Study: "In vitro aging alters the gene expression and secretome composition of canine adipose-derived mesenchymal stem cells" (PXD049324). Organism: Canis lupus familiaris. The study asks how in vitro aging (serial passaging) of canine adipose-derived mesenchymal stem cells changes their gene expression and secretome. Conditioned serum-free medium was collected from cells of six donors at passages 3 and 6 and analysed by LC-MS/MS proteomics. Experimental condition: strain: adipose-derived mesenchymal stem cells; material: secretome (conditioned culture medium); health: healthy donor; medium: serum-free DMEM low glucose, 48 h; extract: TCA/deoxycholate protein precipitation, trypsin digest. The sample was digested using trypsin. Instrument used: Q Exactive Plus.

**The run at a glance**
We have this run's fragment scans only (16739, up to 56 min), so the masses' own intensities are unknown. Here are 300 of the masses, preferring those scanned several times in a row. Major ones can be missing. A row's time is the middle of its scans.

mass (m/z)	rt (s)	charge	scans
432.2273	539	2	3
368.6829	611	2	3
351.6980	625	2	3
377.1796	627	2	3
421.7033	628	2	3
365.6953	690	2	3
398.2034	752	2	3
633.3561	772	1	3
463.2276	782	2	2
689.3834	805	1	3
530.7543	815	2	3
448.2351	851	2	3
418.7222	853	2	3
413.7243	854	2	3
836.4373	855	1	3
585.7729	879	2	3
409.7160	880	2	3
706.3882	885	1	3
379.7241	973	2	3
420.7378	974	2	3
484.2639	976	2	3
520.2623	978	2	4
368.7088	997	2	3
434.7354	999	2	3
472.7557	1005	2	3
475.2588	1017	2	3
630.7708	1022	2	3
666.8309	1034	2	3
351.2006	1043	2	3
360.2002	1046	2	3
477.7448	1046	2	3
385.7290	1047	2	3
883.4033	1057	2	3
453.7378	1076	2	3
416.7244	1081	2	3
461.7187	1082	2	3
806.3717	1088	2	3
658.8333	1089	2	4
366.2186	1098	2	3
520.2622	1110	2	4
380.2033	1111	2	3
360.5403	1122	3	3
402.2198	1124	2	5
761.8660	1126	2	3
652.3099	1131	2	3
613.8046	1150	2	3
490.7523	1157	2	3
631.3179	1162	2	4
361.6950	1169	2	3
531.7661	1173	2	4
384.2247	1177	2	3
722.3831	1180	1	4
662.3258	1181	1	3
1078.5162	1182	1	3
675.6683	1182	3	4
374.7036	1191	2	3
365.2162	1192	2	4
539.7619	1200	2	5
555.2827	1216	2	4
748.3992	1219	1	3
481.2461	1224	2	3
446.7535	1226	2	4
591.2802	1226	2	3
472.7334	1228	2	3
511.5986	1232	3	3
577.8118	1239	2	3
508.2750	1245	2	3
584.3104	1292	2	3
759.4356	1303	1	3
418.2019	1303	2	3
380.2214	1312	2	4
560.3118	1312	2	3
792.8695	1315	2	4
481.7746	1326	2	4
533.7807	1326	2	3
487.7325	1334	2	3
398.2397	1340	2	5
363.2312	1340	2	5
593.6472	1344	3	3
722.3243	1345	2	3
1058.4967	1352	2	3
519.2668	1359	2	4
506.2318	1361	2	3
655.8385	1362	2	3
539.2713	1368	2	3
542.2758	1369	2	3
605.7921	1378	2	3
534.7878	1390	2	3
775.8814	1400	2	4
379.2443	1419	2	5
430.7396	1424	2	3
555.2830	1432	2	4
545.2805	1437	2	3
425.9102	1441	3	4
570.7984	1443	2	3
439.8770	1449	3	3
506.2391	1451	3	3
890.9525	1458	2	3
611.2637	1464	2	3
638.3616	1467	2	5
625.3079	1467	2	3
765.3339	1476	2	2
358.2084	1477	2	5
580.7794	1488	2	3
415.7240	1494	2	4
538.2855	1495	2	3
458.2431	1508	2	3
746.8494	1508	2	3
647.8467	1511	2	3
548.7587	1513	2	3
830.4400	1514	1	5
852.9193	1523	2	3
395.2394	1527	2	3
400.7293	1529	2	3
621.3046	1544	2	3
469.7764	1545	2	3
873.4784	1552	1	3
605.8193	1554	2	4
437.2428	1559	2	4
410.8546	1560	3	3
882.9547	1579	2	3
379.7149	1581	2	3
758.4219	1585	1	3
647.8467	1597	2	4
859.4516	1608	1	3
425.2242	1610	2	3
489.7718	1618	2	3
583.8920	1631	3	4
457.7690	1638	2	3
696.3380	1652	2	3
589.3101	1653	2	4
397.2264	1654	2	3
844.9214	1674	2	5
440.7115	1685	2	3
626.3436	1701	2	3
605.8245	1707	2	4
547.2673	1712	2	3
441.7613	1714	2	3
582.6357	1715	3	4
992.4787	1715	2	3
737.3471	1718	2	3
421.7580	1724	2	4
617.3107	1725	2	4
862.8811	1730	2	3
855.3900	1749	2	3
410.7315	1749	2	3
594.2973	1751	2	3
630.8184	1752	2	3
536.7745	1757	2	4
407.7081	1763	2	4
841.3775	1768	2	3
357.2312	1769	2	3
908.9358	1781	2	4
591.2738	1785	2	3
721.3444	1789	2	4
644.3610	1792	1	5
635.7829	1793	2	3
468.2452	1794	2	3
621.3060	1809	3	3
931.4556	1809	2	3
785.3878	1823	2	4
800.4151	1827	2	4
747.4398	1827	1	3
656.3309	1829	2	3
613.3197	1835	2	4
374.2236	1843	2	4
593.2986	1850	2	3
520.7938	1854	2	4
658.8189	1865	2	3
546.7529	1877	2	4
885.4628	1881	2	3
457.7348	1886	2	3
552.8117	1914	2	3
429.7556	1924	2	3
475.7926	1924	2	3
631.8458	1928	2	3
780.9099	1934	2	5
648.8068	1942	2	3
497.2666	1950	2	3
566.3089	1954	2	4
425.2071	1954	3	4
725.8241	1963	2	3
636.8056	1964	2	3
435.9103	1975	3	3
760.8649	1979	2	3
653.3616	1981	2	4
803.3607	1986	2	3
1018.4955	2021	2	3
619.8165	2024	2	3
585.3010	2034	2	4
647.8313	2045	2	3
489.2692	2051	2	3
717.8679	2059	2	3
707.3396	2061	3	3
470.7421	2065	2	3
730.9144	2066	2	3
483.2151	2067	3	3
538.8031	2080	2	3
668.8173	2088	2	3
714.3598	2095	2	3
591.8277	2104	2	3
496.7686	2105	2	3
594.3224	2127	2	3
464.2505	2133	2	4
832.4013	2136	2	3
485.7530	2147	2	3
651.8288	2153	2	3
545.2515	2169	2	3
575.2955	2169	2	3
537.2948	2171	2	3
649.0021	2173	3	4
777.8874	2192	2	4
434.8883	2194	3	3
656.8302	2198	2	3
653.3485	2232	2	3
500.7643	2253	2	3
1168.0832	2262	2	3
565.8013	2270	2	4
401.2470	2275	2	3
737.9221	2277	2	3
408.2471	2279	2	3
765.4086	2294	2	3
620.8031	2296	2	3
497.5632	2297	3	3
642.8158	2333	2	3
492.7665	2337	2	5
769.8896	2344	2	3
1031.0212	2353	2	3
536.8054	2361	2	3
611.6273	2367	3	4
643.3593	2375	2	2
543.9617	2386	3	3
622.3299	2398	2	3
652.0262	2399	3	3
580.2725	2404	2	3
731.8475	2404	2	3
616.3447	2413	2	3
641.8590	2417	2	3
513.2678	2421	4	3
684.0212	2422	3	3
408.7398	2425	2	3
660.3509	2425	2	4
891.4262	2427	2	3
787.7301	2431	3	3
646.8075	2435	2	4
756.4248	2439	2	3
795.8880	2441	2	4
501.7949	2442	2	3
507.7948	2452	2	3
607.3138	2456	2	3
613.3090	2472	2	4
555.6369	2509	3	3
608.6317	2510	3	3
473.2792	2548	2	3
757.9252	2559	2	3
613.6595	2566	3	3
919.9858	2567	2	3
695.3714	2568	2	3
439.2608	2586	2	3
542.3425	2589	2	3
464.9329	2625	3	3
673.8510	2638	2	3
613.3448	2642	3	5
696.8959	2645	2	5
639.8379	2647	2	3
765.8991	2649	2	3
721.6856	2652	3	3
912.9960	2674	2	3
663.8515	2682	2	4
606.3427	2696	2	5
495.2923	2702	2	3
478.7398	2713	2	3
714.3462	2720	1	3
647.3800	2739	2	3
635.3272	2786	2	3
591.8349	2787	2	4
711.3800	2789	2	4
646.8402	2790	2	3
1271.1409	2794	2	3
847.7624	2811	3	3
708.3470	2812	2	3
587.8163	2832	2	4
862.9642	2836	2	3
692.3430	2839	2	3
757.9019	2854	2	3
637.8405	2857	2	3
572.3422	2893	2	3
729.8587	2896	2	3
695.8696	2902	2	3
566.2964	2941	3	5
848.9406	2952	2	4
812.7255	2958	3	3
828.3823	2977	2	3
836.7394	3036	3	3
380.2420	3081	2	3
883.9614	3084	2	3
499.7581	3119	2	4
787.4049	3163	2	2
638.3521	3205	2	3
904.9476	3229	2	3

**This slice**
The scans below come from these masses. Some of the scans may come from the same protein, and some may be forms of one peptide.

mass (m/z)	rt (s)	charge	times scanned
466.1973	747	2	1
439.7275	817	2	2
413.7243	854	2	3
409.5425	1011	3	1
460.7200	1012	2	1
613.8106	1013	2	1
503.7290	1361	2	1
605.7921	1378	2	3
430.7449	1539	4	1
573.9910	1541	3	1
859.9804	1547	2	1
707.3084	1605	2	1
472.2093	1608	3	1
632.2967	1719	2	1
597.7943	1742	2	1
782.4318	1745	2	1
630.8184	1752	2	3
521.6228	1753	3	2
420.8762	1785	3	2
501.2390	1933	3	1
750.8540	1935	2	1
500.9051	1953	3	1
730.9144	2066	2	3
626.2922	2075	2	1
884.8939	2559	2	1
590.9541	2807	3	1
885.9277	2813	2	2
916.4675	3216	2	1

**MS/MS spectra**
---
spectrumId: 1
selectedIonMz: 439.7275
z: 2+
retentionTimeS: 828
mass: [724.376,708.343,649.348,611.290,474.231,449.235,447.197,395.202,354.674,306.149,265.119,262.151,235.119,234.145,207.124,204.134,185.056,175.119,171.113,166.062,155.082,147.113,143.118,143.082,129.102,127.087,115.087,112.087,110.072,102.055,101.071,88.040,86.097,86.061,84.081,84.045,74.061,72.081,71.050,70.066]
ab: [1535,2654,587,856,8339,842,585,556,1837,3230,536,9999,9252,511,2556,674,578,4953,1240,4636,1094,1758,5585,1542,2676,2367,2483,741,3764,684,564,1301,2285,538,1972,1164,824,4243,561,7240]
Peak annotations:
mz,ion
175.119,y1
262.151,y2
474.231,y4
611.290,y5
306.149,y5++
708.343,y6
354.674,y6++
171.113,b2
395.202,y7-H2O++
143.118,a2
207.124,int. PH-CO
235.119,int. PH
447.197,int. PHPD
70.066,P immonium
72.081,V immonium
88.040,D immonium
110.072,H immonium
112.087,R-NH3 immonium
Call: AVPHPDSR
Conf.: very likely
Not ruled out: none in contention
Protein: Complement factor D (CFD, A0A8C0S7R6)

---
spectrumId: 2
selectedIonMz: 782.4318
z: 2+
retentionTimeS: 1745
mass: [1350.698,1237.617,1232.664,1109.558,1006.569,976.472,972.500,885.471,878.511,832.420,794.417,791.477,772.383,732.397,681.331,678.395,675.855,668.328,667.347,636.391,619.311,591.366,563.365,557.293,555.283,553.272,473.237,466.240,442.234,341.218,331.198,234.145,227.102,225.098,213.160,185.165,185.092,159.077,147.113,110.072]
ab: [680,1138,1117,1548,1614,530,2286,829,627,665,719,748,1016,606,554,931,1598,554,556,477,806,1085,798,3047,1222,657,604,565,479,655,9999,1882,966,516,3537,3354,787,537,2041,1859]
Peak annotations:
mz,ion
147.113,y1
234.145,y2
331.198,y3
557.293,y5
772.383,y7
885.471,y8
972.500,y9
1109.558,y10
555.283,y10++
1237.617,y12
619.311,y12++
1350.698,y13
675.855,y13++
732.397,y14++
213.160,b2
591.366,b6
678.395,b7
791.477,b8
878.511,b9
1006.569,b10
1232.664,b12
442.234,y4-H2O
667.347,y6-H2O
668.328,y6-NH3
185.165,a2
563.365,a6
185.092,int. PS
225.098,int. HS
227.102,int. PE
110.072,H immonium
Call: VLLGAHSLSQPEPSK selected as M+1
Conf.: near certain
Not ruled out: none in contention
Protein: Complement factor D (CFD, A0A8C0S7R6)

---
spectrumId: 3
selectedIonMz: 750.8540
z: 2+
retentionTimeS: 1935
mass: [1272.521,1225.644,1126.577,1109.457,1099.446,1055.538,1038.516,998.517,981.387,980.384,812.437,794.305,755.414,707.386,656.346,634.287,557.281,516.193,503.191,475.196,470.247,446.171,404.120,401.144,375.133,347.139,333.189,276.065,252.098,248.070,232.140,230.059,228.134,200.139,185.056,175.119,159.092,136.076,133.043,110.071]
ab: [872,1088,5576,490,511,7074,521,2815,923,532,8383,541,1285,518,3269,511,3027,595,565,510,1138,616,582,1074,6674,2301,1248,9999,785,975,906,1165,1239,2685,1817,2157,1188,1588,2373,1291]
Peak annotations:
mz,ion
175.119,y1
232.140,y2
333.189,y3
470.247,y4
557.281,y5
656.346,y6
755.414,y7
812.437,y8
998.517,y9
1055.538,y10
1126.577,y11
1225.644,y12
276.065,b2
375.133,b3
446.171,b4
503.191,b5
1038.516,y10-NH3
133.043,a1
248.070,a2
347.139,a3
475.196,a5
228.134,int. VAG
110.071,H immonium
159.092,W immonium
Call: C[Carbamidomethyl]DVAGWGVVSHTGR
Conf.: near certain
Not ruled out: none in contention
Protein: Complement factor D (CFD, A0A8C0S7R6)

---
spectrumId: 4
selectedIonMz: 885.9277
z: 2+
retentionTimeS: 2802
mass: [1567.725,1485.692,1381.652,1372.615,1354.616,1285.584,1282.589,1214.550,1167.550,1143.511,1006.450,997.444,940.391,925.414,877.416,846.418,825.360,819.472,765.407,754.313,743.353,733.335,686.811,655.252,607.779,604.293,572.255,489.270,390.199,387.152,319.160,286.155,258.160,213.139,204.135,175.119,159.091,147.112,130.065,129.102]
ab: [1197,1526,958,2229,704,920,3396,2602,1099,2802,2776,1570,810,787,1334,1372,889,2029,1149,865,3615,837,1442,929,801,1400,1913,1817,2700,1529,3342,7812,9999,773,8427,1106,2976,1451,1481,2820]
Peak annotations:
mz,ion
147.112,y1
204.135,y2
319.160,y3
390.199,y4
489.270,y5
604.293,y6
733.335,y7
846.418,y8
1006.450,y9
1143.511,y10
572.255,y10++
1214.550,y11
607.779,y11++
1285.584,y12
1372.615,y13
686.811,y13++
1485.692,y14
743.353,y14++
286.155,b2
765.407,b7
1167.550,b10
1282.589,b11
1381.652,b12
1567.725,b14
129.102,y1-H2O
1354.616,y13-H2O
258.160,a2
877.416,precursor-NH3++
159.091,W immonium
Call: WVLSAAHC[Carbamidomethyl]LEDVADGK
Conf.: near certain
Not ruled out: none in contention
Protein: Complement factor D (CFD, A0A8C0S7R6)

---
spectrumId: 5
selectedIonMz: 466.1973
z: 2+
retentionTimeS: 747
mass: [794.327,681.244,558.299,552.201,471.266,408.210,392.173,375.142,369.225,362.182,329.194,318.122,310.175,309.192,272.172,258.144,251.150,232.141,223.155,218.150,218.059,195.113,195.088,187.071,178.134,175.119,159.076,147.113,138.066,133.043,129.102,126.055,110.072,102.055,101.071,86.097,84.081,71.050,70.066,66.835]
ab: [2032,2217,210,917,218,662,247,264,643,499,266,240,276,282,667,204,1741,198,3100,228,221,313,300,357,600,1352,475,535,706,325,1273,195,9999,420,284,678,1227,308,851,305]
Peak annotations:
mz,ion
175.119,y1
392.173,y3
552.201,y4
681.244,y5
794.327,y6
251.150,b2
318.122,y2-NH3
375.142,y3-NH3
362.182,b3-H2O
223.155,a2
218.059,int. C[Carbamidomethyl]G
86.097,L/I immonium
102.055,E immonium
110.072,H immonium
133.043,C(cam) immonium
Call: HLEC[Carbamidomethyl]GC[Carbamidomethyl]R
Conf.: near certain
Not ruled out: none in contention
Protein: Slit homolog 3 protein (SLIT3, A0A8C0LQV8)

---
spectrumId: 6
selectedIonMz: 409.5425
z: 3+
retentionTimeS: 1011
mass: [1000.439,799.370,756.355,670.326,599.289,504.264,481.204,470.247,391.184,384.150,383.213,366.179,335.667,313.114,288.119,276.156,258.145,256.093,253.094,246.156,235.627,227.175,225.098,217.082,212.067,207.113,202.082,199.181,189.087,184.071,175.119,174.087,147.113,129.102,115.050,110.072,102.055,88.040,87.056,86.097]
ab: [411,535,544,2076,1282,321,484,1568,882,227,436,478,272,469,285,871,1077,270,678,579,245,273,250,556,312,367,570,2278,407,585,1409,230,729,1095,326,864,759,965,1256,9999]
Peak annotations:
mz,ion
175.119,y1
246.156,y2
383.213,y3
470.247,y4
235.627,y4++
599.289,y5
670.326,y6
335.667,y6++
799.370,y7
1000.439,y10
227.175,b2
391.184,y7-H2O++
199.181,a2
87.056,int. GG-CO
115.050,int. GG
184.071,int. GGS-H2O
189.087,int. SE-CO
202.082,int. GGS
217.082,int. SE
225.098,int. SH
288.119,int. SEA
86.097,L/I immonium
102.055,E immonium
110.072,H immonium
Call: ILGGSEAESHAR
Conf.: near certain
Not ruled out: none in contention
Protein: Complement factor D (CFD, A0A8C0S7R6)

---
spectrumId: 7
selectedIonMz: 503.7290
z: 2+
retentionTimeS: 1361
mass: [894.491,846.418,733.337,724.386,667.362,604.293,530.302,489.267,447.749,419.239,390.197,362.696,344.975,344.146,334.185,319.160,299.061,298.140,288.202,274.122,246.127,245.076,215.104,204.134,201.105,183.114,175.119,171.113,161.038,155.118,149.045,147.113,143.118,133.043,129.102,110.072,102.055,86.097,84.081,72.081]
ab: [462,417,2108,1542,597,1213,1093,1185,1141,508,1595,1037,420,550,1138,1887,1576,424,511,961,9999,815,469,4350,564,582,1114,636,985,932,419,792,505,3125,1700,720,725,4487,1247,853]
Against scan 4, this peptide measures about 764.40 Da lighter. Shared peaks include that scan's y1, y2, y3, y4, y5, y6, y7 and y8.
Peak annotations:
mz,ion
147.113,y1
204.134,y2
319.160,y3
390.197,y4
489.267,y5
604.293,y6
733.337,y7
846.418,y8
274.122,b2
129.102,y1-H2O
133.043,a1
246.127,a2
143.118,int. VA-CO
171.113,int. VA
215.104,int. DV
245.076,int. ED
344.146,int. EDV
72.081,V immonium
84.081,K-NH3 immonium
86.097,L/I immonium
102.055,E immonium
Call: C[Carbamidomethyl]LEDVADGK
Conf.: near certain
Not ruled out: none in contention
Protein: Complement factor D (CFD, A0A8C0S7R6)

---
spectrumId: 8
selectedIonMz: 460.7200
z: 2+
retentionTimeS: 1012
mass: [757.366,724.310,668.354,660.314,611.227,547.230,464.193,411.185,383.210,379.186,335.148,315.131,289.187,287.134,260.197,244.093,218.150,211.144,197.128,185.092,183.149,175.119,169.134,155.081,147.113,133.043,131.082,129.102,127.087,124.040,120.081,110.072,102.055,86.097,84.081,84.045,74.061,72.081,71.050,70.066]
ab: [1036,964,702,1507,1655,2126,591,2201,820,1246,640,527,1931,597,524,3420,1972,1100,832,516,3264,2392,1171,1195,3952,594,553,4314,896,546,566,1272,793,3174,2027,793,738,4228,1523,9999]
Peak annotations:
mz,ion
175.119,y1
335.148,y2
464.193,y3
611.227,y4
724.310,y5
411.185,y6++
197.128,b2
547.230,y4-CH4SO
660.314,y5-CH4SO
757.366,y6-CH4SO
379.186,y6-CH4SO++
169.134,a2
183.149,int. PI-CO
211.144,int. PI
70.066,P immonium
72.081,V immonium
84.045,E-H2O immonium
86.097,L/I immonium
102.055,E immonium
133.043,C(cam) immonium
Call: VPIM[Oxidation]EC[Carbamidomethyl]R
Conf.: near certain
Not ruled out: none in contention
Protein: Slit homolog 3 protein (SLIT3, A0A8C0LQV8)

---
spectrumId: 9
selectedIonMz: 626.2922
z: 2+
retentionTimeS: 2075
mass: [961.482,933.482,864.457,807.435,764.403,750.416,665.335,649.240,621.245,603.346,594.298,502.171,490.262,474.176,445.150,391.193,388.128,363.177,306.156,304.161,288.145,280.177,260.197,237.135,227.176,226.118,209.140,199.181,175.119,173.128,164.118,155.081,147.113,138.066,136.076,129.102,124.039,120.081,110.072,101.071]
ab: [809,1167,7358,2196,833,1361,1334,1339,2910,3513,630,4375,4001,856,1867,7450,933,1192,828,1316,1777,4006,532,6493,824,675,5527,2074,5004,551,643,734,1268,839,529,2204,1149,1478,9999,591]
Peak annotations:
mz,ion
175.119,y1
304.161,y2
391.193,y3
490.262,y4
603.346,y5
750.416,y6
807.435,y7
864.457,y8
237.135,b2
388.128,b3
445.150,b4
502.171,b5
649.240,b6
209.140,a2
474.176,a5
621.245,a6
110.072,H immonium
120.081,F immonium
Call: HVC[Trioxidation]GGFLVSER
Conf.: very likely
Not ruled out: none in contention
Protein: Complement factor D (CFD, A0A8C0S7R6)

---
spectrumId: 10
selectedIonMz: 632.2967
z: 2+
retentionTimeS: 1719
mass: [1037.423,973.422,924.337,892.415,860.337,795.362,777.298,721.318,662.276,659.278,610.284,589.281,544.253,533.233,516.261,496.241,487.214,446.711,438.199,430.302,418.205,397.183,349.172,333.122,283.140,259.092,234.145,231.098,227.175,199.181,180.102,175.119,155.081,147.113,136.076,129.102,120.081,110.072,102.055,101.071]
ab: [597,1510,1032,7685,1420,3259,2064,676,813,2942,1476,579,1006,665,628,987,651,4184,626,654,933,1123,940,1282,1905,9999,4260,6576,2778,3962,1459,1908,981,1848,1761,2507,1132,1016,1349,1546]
Peak annotations:
mz,ion
147.113,y1
234.145,y2
349.172,y3
496.241,y4
610.284,y5
795.362,y7
892.415,y8
446.711,y8++
259.092,b2
129.102,y1-H2O
721.318,y6-NH3
438.199,y8-NH3++
102.055,a1
231.098,a2
155.081,int. PG
283.140,int. PGQ
397.183,int. PGQN
544.253,int. PGQNF
659.278,int. PGQNFD
101.071,Q immonium
120.081,F immonium
Call: EELPGQNFDSK
Conf.: near certain
Not ruled out: none in contention
Protein: Chordin like 1 (CHRDL1, A0A8C0P768)

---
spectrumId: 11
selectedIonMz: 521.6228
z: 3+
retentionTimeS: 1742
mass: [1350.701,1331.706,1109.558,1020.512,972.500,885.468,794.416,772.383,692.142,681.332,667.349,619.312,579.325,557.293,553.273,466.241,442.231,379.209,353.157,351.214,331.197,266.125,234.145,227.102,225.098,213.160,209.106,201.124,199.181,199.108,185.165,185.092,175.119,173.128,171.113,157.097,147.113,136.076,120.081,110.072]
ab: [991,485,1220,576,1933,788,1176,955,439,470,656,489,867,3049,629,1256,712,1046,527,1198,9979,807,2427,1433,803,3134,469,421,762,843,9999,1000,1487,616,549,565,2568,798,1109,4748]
Peak annotations:
mz,ion
147.113,y1
234.145,y2
331.197,y3
557.293,y5
772.383,y7
885.468,y8
972.500,y9
1109.558,y10
619.312,y12++
1350.701,y13
213.160,b2
157.097,y3-H2O++
442.231,y4-H2O
185.165,a2
171.113,int. LG
173.128,int. SL-CO
185.092,int. PS
199.108,int. PE-CO
201.124,int. SL
225.098,int. HS
227.102,int. PE
266.125,int. GAH
353.157,int. GAHS
379.209,int. LGAH
110.072,H immonium
Call: VLLGAHSLSQPEPSK
Conf.: near certain
Not ruled out: none in contention
Protein: Complement factor D (CFD, A0A8C0S7R6)

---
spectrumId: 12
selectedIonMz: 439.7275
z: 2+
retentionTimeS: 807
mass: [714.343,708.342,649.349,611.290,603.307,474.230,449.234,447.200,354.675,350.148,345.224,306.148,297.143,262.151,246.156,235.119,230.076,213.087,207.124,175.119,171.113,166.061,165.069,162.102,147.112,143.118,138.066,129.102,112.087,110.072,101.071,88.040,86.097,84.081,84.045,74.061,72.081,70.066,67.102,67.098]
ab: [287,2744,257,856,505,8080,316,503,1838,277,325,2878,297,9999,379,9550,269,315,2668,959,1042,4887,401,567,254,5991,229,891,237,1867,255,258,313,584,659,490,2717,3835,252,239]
The same precursor as scan 1 and at about the same time. The peaks in common include scan 1's b2, y1, y2, y4, y5, y5++, y6 and y6++.
Peak annotations:
mz,ion
175.119,y1
262.151,y2
474.230,y4
611.290,y5
306.148,y5++
708.342,y6
354.675,y6++
171.113,b2
297.143,y5-H2O++
143.118,a2
207.124,int. PH-CO
213.087,int. PD
235.119,int. PH
350.148,int. HPD
447.200,int. PHPD
70.066,P immonium
72.081,V immonium
88.040,D immonium
110.072,H immonium
112.087,R-NH3 immonium
Call: AVPHPDSR
Conf.: near certain
Not ruled out: none in contention
Protein: Complement factor D (CFD, A0A8C0S7R6)

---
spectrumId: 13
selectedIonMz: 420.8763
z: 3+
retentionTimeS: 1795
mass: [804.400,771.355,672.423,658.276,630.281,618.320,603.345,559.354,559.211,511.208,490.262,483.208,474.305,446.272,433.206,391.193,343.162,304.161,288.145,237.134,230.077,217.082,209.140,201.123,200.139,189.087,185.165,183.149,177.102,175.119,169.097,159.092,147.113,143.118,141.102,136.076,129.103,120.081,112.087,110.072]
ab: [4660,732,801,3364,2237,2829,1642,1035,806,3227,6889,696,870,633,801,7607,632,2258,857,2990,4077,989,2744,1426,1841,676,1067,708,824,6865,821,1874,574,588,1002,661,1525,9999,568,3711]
Relative to scan 9, this peptide measures about 9.04 Da heavier. Shared peaks include that scan's b2, y1, y2, y3, y4 and y5. Moved by the same mass: scan 9's b5 to 511.208, b6 to 658.276.
Peak annotations:
mz,ion
175.119,y1
304.161,y2
391.193,y3
490.262,y4
603.345,y5
237.134,b2
511.208,b5
658.276,b6
771.355,b7
209.140,a2
630.281,a6
189.087,int. SE-CO
217.082,int. SE
110.072,H immonium
112.087,R-NH3 immonium
120.081,F immonium
Call: HVC[Carbamidomethyl]GGFLVSER
Conf.: near certain
Not ruled out: none in contention
Protein: Complement factor D (CFD, A0A8C0S7R6)

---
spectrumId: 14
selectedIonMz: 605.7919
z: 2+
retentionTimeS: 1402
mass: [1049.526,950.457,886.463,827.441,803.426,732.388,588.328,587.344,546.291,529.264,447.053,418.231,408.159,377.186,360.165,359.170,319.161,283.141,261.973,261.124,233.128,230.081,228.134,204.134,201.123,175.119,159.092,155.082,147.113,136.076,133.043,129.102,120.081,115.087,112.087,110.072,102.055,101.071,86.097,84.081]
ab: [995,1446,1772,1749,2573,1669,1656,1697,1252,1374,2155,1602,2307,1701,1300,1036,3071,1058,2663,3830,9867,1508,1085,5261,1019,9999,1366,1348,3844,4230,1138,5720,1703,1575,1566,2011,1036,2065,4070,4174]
Peak annotations:
mz,ion
147.113,y1
204.134,y2
319.161,y3
418.231,y4
546.291,y5
732.388,y7
803.426,y8
950.457,y9
261.124,b2
408.159,b3
129.102,y1-H2O
529.264,y5-NH3
886.463,y9-CH4SO
1049.526,y10-CH4SO
233.128,a2
228.134,int. VQ
84.081,K-NH3 immonium
101.071,Q immonium
136.076,Y immonium
Call: PYM[Oxidation]ASVQVDGK
Conf.: near certain
Not ruled out: none in contention
Protein: Complement factor D (CFD, A0A8C0S7R6)

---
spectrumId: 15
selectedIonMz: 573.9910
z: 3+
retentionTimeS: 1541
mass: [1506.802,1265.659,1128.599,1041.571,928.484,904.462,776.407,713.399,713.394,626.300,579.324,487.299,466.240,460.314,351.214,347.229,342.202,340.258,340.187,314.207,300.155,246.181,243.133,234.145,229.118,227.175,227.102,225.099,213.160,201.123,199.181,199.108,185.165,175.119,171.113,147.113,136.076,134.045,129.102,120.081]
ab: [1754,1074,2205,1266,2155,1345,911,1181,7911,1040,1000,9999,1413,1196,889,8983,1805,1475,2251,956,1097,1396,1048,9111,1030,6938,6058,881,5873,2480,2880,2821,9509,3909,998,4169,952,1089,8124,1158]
Peak annotations:
mz,ion
175.119,y1
487.299,y4
713.394,y6
928.484,y8
1041.571,y9
1128.599,y10
1265.659,y11
1506.802,y14
213.160,b2
185.165,a2
Call: VLLGAHSLSQPEPSKR selected as M+1
Conf.: near certain
Not ruled out: none in contention
Protein: Complement factor D (CFD, A0A8C0S7R6)

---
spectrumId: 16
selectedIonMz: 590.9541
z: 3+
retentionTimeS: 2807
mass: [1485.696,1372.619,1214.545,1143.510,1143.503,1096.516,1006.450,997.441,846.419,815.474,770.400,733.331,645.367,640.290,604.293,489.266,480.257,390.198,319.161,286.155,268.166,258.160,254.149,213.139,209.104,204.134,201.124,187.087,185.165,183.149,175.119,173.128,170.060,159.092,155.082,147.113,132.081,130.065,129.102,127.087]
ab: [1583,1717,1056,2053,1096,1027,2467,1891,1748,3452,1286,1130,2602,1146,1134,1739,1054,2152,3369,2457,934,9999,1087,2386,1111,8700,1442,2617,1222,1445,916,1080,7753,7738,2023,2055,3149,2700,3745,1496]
Same neutral mass as scan 4, at another charge and at about the same time. Recurring here: that scan's y6, y7, y8, y9, y10, y11, y13 and y14.
Peak annotations:
mz,ion
147.113,y1
204.134,y2
319.161,y3
390.198,y4
489.266,y5
604.293,y6
733.331,y7
846.419,y8
1006.450,y9
1143.510,y10
1214.545,y11
1372.619,y13
1485.696,y14
286.155,b2
129.102,y1-H2O
187.087,y4-NH3++
258.160,a2
173.128,int. LS-CO
201.124,int. LS
209.104,int. AH
159.092,W immonium
Call: WVLSAAHC[Carbamidomethyl]LEDVADGK
Conf.: near certain
Not ruled out: none in contention
Protein: Complement factor D (CFD, A0A8C0S7R6)

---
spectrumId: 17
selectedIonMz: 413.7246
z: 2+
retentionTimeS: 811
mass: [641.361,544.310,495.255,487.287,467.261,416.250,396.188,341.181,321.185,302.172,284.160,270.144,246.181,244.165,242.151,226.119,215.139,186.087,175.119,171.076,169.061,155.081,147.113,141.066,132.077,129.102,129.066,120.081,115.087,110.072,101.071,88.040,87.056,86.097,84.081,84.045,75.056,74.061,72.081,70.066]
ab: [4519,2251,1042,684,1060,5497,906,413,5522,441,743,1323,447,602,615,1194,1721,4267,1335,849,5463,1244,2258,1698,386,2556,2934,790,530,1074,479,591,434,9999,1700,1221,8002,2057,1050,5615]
Peak annotations: no ion series assigned
Call: no reliable match

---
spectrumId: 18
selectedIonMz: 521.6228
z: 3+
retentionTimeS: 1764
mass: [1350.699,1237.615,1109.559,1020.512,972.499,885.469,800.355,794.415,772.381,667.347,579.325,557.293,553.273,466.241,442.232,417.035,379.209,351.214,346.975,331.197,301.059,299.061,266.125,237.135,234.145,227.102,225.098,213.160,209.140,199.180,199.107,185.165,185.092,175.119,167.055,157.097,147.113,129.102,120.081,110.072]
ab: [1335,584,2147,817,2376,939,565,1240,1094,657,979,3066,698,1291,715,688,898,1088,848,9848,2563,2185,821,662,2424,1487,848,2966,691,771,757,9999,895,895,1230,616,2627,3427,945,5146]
Same precursor as scan 11 and at about the same time. Shared peaks include that scan's y2, y3, y5, y7, y8, y9, y10 and y13.
Peak annotations:
mz,ion
147.113,y1
234.145,y2
331.197,y3
557.293,y5
772.381,y7
885.469,y8
972.499,y9
1109.559,y10
1237.615,y12
1350.699,y13
213.160,b2
129.102,y1-H2O
157.097,y3-H2O++
442.232,y4-H2O
667.347,y6-H2O
185.165,a2
185.092,int. PS
199.107,int. PE-CO
225.098,int. HS
227.102,int. PE
266.125,int. GAH
379.209,int. LGAH
110.072,H immonium
Call: VLLGAHSLSQPEPSK
Conf.: near certain
Not ruled out: none in contention
Protein: Complement factor D (CFD, A0A8C0S7R6)

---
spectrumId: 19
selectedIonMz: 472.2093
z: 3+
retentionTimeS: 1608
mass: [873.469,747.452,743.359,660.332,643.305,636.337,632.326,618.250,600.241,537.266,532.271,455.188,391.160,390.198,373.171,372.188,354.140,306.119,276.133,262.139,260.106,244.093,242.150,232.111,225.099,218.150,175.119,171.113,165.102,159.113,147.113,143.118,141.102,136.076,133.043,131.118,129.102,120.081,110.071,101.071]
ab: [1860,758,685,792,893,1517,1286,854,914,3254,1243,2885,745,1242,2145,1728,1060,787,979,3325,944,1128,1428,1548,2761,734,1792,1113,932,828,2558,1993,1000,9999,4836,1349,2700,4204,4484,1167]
Peak annotations:
mz,ion
147.113,y1
262.139,y2
390.198,y3
537.266,y4
636.337,y5
225.099,b2
354.140,b3
455.188,b4
618.250,b5
129.102,y1-H2O
372.188,y3-H2O
373.171,y3-NH3
600.241,b5-H2O
232.111,int. C[Carbamidomethyl]V-CO
244.093,int. QD
260.106,int. C[Carbamidomethyl]V
276.133,int. FQ
391.160,int. FQD
101.071,Q immonium
110.071,H immonium
120.081,F immonium
133.043,C(cam) immonium
136.076,Y immonium
Call: HSETYC[Carbamidomethyl]VFQDK selected as M+1
Conf.: near certain
Not ruled out: none in contention
Protein: Chordin like 1 (CHRDL1, A0A8C0P768)

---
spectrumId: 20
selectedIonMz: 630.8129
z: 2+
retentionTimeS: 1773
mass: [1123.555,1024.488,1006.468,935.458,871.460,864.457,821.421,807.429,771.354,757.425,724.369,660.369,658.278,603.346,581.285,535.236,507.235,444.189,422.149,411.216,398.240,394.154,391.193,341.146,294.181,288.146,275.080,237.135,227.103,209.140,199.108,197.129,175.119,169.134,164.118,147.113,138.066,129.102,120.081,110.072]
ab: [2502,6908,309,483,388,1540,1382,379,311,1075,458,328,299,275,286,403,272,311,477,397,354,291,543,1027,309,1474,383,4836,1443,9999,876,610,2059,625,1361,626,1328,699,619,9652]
The same neutral mass as scan 13, in a different charge state and at about the same time. The peaks in common include scan 13's b2, b6, b7, y1, y3 and y5.
Peak annotations:
mz,ion
175.119,y1
391.193,y3
603.346,y5
807.429,y7
864.457,y8
1024.488,y9
1123.555,y10
237.135,b2
658.278,b6
771.354,b7
1006.468,y9-H2O
209.140,a2
275.080,int. C[Carbamidomethyl]GG
422.149,int. C[Carbamidomethyl]GGF
110.072,H immonium
120.081,F immonium
Call: HVC[Carbamidomethyl]GGFLVSER
Conf.: near certain
Not ruled out: none in contention
Protein: Complement factor D (CFD, A0A8C0S7R6)

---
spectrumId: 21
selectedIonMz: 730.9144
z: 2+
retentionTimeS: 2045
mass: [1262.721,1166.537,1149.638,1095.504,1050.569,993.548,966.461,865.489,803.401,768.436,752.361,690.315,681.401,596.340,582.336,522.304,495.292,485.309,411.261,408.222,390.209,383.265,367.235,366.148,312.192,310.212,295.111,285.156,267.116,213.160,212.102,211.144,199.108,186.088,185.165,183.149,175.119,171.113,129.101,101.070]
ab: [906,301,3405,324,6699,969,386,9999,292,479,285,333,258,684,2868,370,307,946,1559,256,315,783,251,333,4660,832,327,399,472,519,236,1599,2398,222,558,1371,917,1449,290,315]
Peak annotations:
mz,ion
175.119,y1
582.336,y6
681.401,y7
768.436,y8
865.489,y9
993.548,y10
1050.569,y11
1149.638,y12
1262.721,y13
199.108,b2
312.192,b3
411.261,b4
596.340,b6
171.113,a2
383.265,a4
183.149,int. PI-CO
185.165,int. IV-CO
186.088,int. GQ
211.144,int. PI
212.102,int. PGG
213.160,int. IV
285.156,int. VGQ
310.212,int. PIV
367.235,int. PIVG
408.222,int. PGGPV
495.292,int. PIVGQ
101.070,Q immonium
Call: TPIVGQPSVPGGPVR
Conf.: likely
Not ruled out: none in contention

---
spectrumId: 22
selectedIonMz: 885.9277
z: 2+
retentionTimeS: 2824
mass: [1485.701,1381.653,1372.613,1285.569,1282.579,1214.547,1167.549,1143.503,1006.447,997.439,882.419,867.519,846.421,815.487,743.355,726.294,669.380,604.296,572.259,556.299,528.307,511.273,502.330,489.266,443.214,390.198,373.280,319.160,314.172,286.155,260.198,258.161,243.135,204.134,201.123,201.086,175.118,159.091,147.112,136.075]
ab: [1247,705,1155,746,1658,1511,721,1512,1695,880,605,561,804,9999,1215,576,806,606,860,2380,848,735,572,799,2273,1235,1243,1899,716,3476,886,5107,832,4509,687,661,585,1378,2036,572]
Same precursor as scan 4 and at about the same time. The peaks in common include scan 4's y9, y10, y10++, y11, y12, y13, y14 and y14++.
Peak annotations:
mz,ion
147.112,y1
204.134,y2
319.160,y3
390.198,y4
489.266,y5
604.296,y6
846.421,y8
1006.447,y9
1143.503,y10
572.259,y10++
1214.547,y11
1285.569,y12
1372.613,y13
1485.701,y14
743.355,y14++
286.155,b2
1167.549,b10
1282.579,b11
1381.653,b12
258.161,a2
201.123,int. LS
243.135,int. LE
159.091,W immonium
Call: WVLSAAHC[Carbamidomethyl]LEDVADGK
Conf.: near certain
Not ruled out: none in contention
Protein: Complement factor D (CFD, A0A8C0S7R6)

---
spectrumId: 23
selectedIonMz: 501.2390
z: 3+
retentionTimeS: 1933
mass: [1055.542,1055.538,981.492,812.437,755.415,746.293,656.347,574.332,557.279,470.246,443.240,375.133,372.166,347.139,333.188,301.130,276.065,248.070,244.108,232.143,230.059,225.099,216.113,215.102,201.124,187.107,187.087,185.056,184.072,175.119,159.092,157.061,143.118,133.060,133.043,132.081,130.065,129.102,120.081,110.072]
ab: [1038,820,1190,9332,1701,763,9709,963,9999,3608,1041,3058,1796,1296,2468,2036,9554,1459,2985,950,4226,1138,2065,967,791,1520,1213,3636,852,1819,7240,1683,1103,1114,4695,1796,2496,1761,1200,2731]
Peak annotations:
mz,ion
175.119,y1
232.143,y2
333.188,y3
470.246,y4
557.279,y5
656.347,y6
755.415,y7
812.437,y8
1055.538,y10
276.065,b2
375.133,b3
746.293,b7
981.492,y9-NH3
133.043,a1
248.070,a2
347.139,a3
187.107,int. VS
215.102,int. DV
216.113,int. GW-CO
225.099,int. SH
244.108,int. GW
301.130,int. GWG
372.166,int. AGWG
110.072,H immonium
159.092,W immonium
Call: C[Carbamidomethyl]DVAGWGVVSHTGR selected as M+1
Conf.: near certain
Not ruled out: none in contention
Protein: Complement factor D (CFD, A0A8C0S7R6)

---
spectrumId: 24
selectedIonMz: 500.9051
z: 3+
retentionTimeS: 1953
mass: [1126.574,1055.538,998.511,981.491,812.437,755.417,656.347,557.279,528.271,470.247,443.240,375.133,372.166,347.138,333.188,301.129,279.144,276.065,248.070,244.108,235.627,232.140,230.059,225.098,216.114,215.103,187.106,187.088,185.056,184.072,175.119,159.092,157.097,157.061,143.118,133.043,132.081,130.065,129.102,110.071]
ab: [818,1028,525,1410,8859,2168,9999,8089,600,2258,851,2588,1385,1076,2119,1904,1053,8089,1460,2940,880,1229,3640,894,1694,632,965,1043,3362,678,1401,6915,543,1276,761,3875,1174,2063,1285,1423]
The same neutral mass as scan 3, in a different charge state and at about the same time. Shared peaks include scan 3's y4, y5, y6, y7, y8, y9, y10 and y11.
Peak annotations:
mz,ion
175.119,y1
232.140,y2
333.188,y3
470.247,y4
235.627,y4++
557.279,y5
279.144,y5++
656.347,y6
755.417,y7
812.437,y8
998.511,y9
1055.538,y10
528.271,y10++
1126.574,y11
276.065,b2
375.133,b3
981.491,y9-NH3
133.043,a1
248.070,a2
347.138,a3
129.102,int. GV-CO
157.097,int. GV
187.106,int. VS
215.103,int. DV
216.114,int. GW-CO
225.098,int. SH
244.108,int. GW
301.129,int. GWG
372.166,int. AGWG
110.071,H immonium
159.092,W immonium
Call: C[Carbamidomethyl]DVAGWGVVSHTGR
Conf.: near certain
Not ruled out: none in contention
Protein: Complement factor D (CFD, A0A8C0S7R6)

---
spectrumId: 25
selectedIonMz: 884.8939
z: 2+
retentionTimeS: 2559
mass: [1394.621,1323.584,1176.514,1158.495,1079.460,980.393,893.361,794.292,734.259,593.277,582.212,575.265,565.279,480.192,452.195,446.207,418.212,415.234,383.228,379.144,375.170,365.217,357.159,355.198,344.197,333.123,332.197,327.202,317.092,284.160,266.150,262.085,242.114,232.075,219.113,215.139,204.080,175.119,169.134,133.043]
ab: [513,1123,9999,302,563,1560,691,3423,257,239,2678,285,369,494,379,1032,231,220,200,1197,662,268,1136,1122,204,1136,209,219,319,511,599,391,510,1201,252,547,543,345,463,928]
Peak annotations:
mz,ion
175.119,y1
582.212,y4
794.292,y6
893.361,y7
980.393,y8
1079.460,y9
1176.514,y10
1323.584,y11
1394.621,y12
215.139,b2
375.170,b3
446.207,b4
593.277,b5
1158.495,y10-H2O
357.159,b3-H2O
575.265,b5-H2O
418.212,a4
565.279,a5
204.080,int. C[Carbamidomethyl]A-CO
219.113,int. AF
232.075,int. C[Carbamidomethyl]A
262.085,int. TC[Carbamidomethyl]
266.150,int. PVS-H2O
284.160,int. PVS
333.123,int. TC[Carbamidomethyl]A
344.197,int. FPV
379.144,int. C[Carbamidomethyl]AF
383.228,int. PVSV
415.234,int. AFPV
480.192,int. TC[Carbamidomethyl]AF
133.043,C(cam) immonium
Call: LTC[Carbamidomethyl]AFPVSVPDSC[Carbamidomethyl]C[Carbamidomethyl]R
Conf.: near certain
Not ruled out: none in contention
Protein: Chordin like 1 (CHRDL1, A0A8C0P768)

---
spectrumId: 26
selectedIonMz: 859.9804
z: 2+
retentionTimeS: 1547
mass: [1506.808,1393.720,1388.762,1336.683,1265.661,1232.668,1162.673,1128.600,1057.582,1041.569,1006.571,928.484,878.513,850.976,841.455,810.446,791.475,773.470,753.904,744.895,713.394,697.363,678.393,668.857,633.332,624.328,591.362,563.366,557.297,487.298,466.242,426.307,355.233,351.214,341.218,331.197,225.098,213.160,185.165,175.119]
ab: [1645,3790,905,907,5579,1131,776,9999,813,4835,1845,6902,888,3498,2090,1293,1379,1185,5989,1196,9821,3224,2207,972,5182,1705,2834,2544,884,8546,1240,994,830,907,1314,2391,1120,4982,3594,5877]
Compared with scan 11, the neutral mass is about 156.10 Da heavier. Recurring here: that scan's b2. Moved by the same mass: that scan's y3 to 487.298 (y4 here), y5 to 713.394 (y6 here), y7 to 928.484 (y8 here), y8 to 1041.569 (y9 here), y9 to 1128.600 (y10 here).
Peak annotations:
mz,ion
175.119,y1
487.298,y4
713.394,y6
841.455,y7
928.484,y8
1041.569,y9
1128.600,y10
1265.661,y11
633.332,y11++
668.857,y12++
1393.720,y13
697.363,y13++
1506.808,y14
753.904,y14++
810.446,y15++
213.160,b2
591.362,b6
678.393,b7
791.475,b8
878.513,b9
1006.571,b10
1232.668,b12
624.328,y11-H2O++
744.895,y14-H2O++
773.470,b8-H2O
185.165,a2
563.366,a6
850.976,precursor-H2O++
225.098,int. HS
355.233,int. LLGA
Call: VLLGAHSLSQPEPSKR
Conf.: near certain
Not ruled out: none in contention
Protein: Complement factor D (CFD, A0A8C0S7R6)

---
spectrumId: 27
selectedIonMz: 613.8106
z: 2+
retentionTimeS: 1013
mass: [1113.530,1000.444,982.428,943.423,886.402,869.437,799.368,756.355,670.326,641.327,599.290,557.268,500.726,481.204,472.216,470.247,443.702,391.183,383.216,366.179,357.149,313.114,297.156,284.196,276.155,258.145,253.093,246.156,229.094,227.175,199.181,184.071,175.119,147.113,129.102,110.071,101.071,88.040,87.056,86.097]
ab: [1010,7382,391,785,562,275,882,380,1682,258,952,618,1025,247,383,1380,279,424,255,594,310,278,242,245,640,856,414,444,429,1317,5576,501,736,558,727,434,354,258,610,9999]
Same neutral mass as scan 6, in a different charge state and at about the same time. The peaks in common include that scan's y1, y2, y3, y4, y5, y6, y7 and y10.
Peak annotations:
mz,ion
175.119,y1
246.156,y2
383.216,y3
470.247,y4
599.290,y5
670.326,y6
799.368,y7
886.402,y8
443.702,y8++
943.423,y9
472.216,y9++
1000.444,y10
500.726,y10++
1113.530,y11
557.268,y11++
227.175,b2
284.196,b3
391.183,y7-H2O++
982.428,y10-H2O
199.181,a2
86.097,L/I immonium
110.071,H immonium
Call: ILGGSEAESHAR
Conf.: near certain
Not ruled out: none in contention
Protein: Complement factor D (CFD, A0A8C0S7R6)

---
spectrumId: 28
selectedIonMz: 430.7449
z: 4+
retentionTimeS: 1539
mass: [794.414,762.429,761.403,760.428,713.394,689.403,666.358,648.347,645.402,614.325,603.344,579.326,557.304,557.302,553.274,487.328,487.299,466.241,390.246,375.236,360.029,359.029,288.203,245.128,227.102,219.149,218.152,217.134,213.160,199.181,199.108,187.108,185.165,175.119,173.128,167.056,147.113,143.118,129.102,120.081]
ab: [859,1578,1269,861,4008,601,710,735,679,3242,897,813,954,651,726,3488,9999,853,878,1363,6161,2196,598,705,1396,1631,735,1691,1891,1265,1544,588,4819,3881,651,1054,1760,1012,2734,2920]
Peak annotations:
mz,ion
175.119,y1
390.246,y3
487.299,y4
713.394,y6
213.160,b2
185.165,a2
Call: VLLGAHSLSQPEPSKR selected as M+1
Conf.: very likely
Not ruled out: none in contention
Protein: Complement factor D (CFD, A0A8C0S7R6)

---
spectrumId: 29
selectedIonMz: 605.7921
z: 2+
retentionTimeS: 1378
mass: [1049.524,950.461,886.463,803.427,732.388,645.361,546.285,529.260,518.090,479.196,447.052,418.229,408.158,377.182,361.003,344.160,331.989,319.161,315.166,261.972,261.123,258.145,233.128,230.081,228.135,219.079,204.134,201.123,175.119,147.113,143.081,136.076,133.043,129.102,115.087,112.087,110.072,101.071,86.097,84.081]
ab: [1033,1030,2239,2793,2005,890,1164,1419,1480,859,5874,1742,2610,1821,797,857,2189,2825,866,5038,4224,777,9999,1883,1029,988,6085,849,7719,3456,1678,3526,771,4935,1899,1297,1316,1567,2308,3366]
The same precursor as scan 14 and at about the same time. Recurring here: scan 14's y1, y2, y3, y4, y5, y7, y8 and y9.
Peak annotations:
mz,ion
147.113,y1
204.134,y2
319.161,y3
418.229,y4
546.285,y5
645.361,y6
732.388,y7
803.427,y8
950.461,y9
261.123,b2
408.158,b3
479.196,b4
129.102,y1-H2O
529.260,y5-NH3
886.463,y9-CH4SO
1049.524,y10-CH4SO
344.160,b3-CH4SO
233.128,a2
219.079,int. M[Oxidation]A
228.135,int. VQ
258.145,int. ASV
315.166,int. SVQ
84.081,K-NH3 immonium
101.071,Q immonium
136.076,Y immonium
Call: PYM[Oxidation]ASVQVDGK
Conf.: near certain
Not ruled out: none in contention
Protein: Complement factor D (CFD, A0A8C0S7R6)

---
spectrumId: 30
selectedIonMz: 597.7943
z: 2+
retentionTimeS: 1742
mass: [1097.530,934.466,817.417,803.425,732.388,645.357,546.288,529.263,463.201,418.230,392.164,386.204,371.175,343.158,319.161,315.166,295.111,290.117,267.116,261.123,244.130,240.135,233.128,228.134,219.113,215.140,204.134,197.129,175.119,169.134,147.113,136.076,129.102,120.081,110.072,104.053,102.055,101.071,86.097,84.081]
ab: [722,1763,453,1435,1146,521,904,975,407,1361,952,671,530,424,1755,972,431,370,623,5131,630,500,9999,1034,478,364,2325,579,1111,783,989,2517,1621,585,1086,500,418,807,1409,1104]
Relative to scan 14, this peptide measures about 16.00 Da lighter. Shared peaks include scan 14's b2, y1, y2, y3, y4, y5, y7 and y8. Moved by the same mass: scan 14's b3 to 392.164, y9 to 934.466.
Peak annotations:
mz,ion
147.113,y1
204.134,y2
319.161,y3
418.230,y4
546.288,y5
645.357,y6
732.388,y7
803.425,y8
934.466,y9
1097.530,y10
261.123,b2
392.164,b3
463.201,b4
129.102,y1-H2O
529.263,y5-NH3
233.128,a2
228.134,int. VQ
267.116,int. YM-CO
290.117,int. MAS
295.111,int. YM
315.166,int. SVQ
386.204,int. ASVQ
84.081,K-NH3 immonium
101.071,Q immonium
104.053,M immonium
136.076,Y immonium
Call: PYMASVQVDGK
Conf.: near certain
Not ruled out: none in contention
Protein: Complement factor D (CFD, A0A8C0S7R6)

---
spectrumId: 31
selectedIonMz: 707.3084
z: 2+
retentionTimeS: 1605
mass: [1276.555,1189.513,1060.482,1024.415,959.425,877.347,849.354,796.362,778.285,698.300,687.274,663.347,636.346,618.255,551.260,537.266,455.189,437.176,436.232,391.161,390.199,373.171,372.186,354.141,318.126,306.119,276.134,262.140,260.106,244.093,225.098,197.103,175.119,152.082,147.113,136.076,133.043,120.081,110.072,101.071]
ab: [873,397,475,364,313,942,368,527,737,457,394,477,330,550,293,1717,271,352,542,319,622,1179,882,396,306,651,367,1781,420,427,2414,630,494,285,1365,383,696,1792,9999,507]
Peak annotations:
mz,ion
147.113,y1
262.140,y2
390.199,y3
537.266,y4
636.346,y5
796.362,y6
959.425,y7
1060.482,y8
1189.513,y9
1276.555,y10
225.098,b2
354.141,b3
455.189,b4
618.255,b5
778.285,b6
877.347,b7
1024.415,b8
372.186,y3-H2O
373.171,y3-NH3
437.176,b4-H2O
197.103,a2
849.354,a7
698.300,precursor-H2O++
244.093,int. QD
260.106,int. C[Carbamidomethyl]V
276.134,int. FQ
391.161,int. FQD
101.071,Q immonium
110.072,H immonium
120.081,F immonium
133.043,C(cam) immonium
136.076,Y immonium
Call: HSETYC[Carbamidomethyl]VFQDK
Conf.: near certain
Not ruled out: none in contention
Protein: Chordin like 1 (CHRDL1, A0A8C0P768)

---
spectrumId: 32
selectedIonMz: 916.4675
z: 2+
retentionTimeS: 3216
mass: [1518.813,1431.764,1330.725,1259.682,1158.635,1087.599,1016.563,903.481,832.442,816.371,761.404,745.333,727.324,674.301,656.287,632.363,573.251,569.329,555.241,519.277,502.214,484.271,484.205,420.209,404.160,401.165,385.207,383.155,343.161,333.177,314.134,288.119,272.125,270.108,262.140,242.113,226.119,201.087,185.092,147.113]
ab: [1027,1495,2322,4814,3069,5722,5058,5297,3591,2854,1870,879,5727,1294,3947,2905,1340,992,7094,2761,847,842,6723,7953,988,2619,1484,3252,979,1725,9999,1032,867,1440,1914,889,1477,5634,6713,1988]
Peak annotations:
mz,ion
147.113,y1
262.140,y2
333.177,y3
420.209,y4
519.277,y5
632.363,y6
761.404,y7
832.442,y8
903.481,y9
1016.563,y10
1087.599,y11
1158.635,y12
1259.682,y13
1330.725,y14
1431.764,y15
1518.813,y16
185.092,b2
314.134,b3
401.165,b4
502.214,b5
573.251,b6
674.301,b7
745.333,b8
816.371,b9
383.155,b4-H2O
484.205,b5-H2O
555.241,b6-H2O
656.287,b7-H2O
727.324,b8-H2O
201.087,int. AE
270.108,int. AES-H2O
272.125,int. AAE
288.119,int. AES
385.207,int. IAAE
Call: [Acetyl]-AAESTATAAIAAELVSADK
Conf.: near certain
Not ruled out: none in contention
Protein: Nuclear autoantigenic sperm protein (NASP, A0A8I3PMD4)

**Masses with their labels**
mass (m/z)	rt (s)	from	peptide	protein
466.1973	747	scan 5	HLEC[Carbamidomethyl]GC[Carbamidomethyl]R	SLIT3
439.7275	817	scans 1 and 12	AVPHPDSR	CFD
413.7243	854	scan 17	unknown	-
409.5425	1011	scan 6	ILGGSEAESHAR	CFD
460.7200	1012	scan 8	VPIM[Oxidation]EC[Carbamidomethyl]R	SLIT3
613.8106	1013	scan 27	ILGGSEAESHAR	CFD
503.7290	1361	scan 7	C[Carbamidomethyl]LEDVADGK	CFD
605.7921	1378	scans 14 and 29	PYM[Oxidation]ASVQVDGK	CFD
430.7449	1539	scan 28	VLLGAHSLSQPEPSKR selected as M+1	CFD
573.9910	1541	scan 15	VLLGAHSLSQPEPSKR selected as M+1	CFD
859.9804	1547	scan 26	VLLGAHSLSQPEPSKR	CFD
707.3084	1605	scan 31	HSETYC[Carbamidomethyl]VFQDK	CHRDL1
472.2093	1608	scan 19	HSETYC[Carbamidomethyl]VFQDK selected as M+1	CHRDL1
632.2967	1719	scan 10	EELPGQNFDSK	CHRDL1
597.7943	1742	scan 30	PYMASVQVDGK	CFD
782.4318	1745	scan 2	VLLGAHSLSQPEPSK selected as M+1	CFD
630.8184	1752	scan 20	HVC[Carbamidomethyl]GGFLVSER	CFD
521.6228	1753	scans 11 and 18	VLLGAHSLSQPEPSK	CFD
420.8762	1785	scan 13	HVC[Carbamidomethyl]GGFLVSER	CFD
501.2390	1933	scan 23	C[Carbamidomethyl]DVAGWGVVSHTGR selected as M+1	CFD
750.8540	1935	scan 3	C[Carbamidomethyl]DVAGWGVVSHTGR	CFD
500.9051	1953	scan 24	C[Carbamidomethyl]DVAGWGVVSHTGR	CFD
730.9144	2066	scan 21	TPIVGQPSVPGGPVR (uncertain)	-
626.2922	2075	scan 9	HVC[Trioxidation]GGFLVSER	CFD
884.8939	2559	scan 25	LTC[Carbamidomethyl]AFPVSVPDSC[Carbamidomethyl]C[Carbamidomethyl]R	CHRDL1
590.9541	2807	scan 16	WVLSAAHC[Carbamidomethyl]LEDVADGK	CFD
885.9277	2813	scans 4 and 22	WVLSAAHC[Carbamidomethyl]LEDVADGK	CFD
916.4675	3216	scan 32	[Acetyl]-AAESTATAAIAAELVSADK	NASP

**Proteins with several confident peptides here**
- Scans 1, 2, 3, 4, 6, 7, 9, 11, 12, 13, 14, 15, 16, 18, 20, 22, 23, 24, 26, 27, 28, 29 and 30: 9 peptides of Complement factor D (CFD, A0A8C0S7R6). These scans cover residues 188-237, 240-255, 262-269 and 310-323 of its 420 residues.
- Scans 5 and 8: 2 peptides of Slit homolog 3 protein (SLIT3, A0A8C0LQV8). These scans cover residues 1473-1479 and 1514-1520 of its 1523 residues.
- Scans 10, 19, 25 and 31: 3 peptides of Chordin like 1 (CHRDL1, A0A8C0P768). These scans cover residues 33-43, 163-177 and 360-370 of its 488 residues.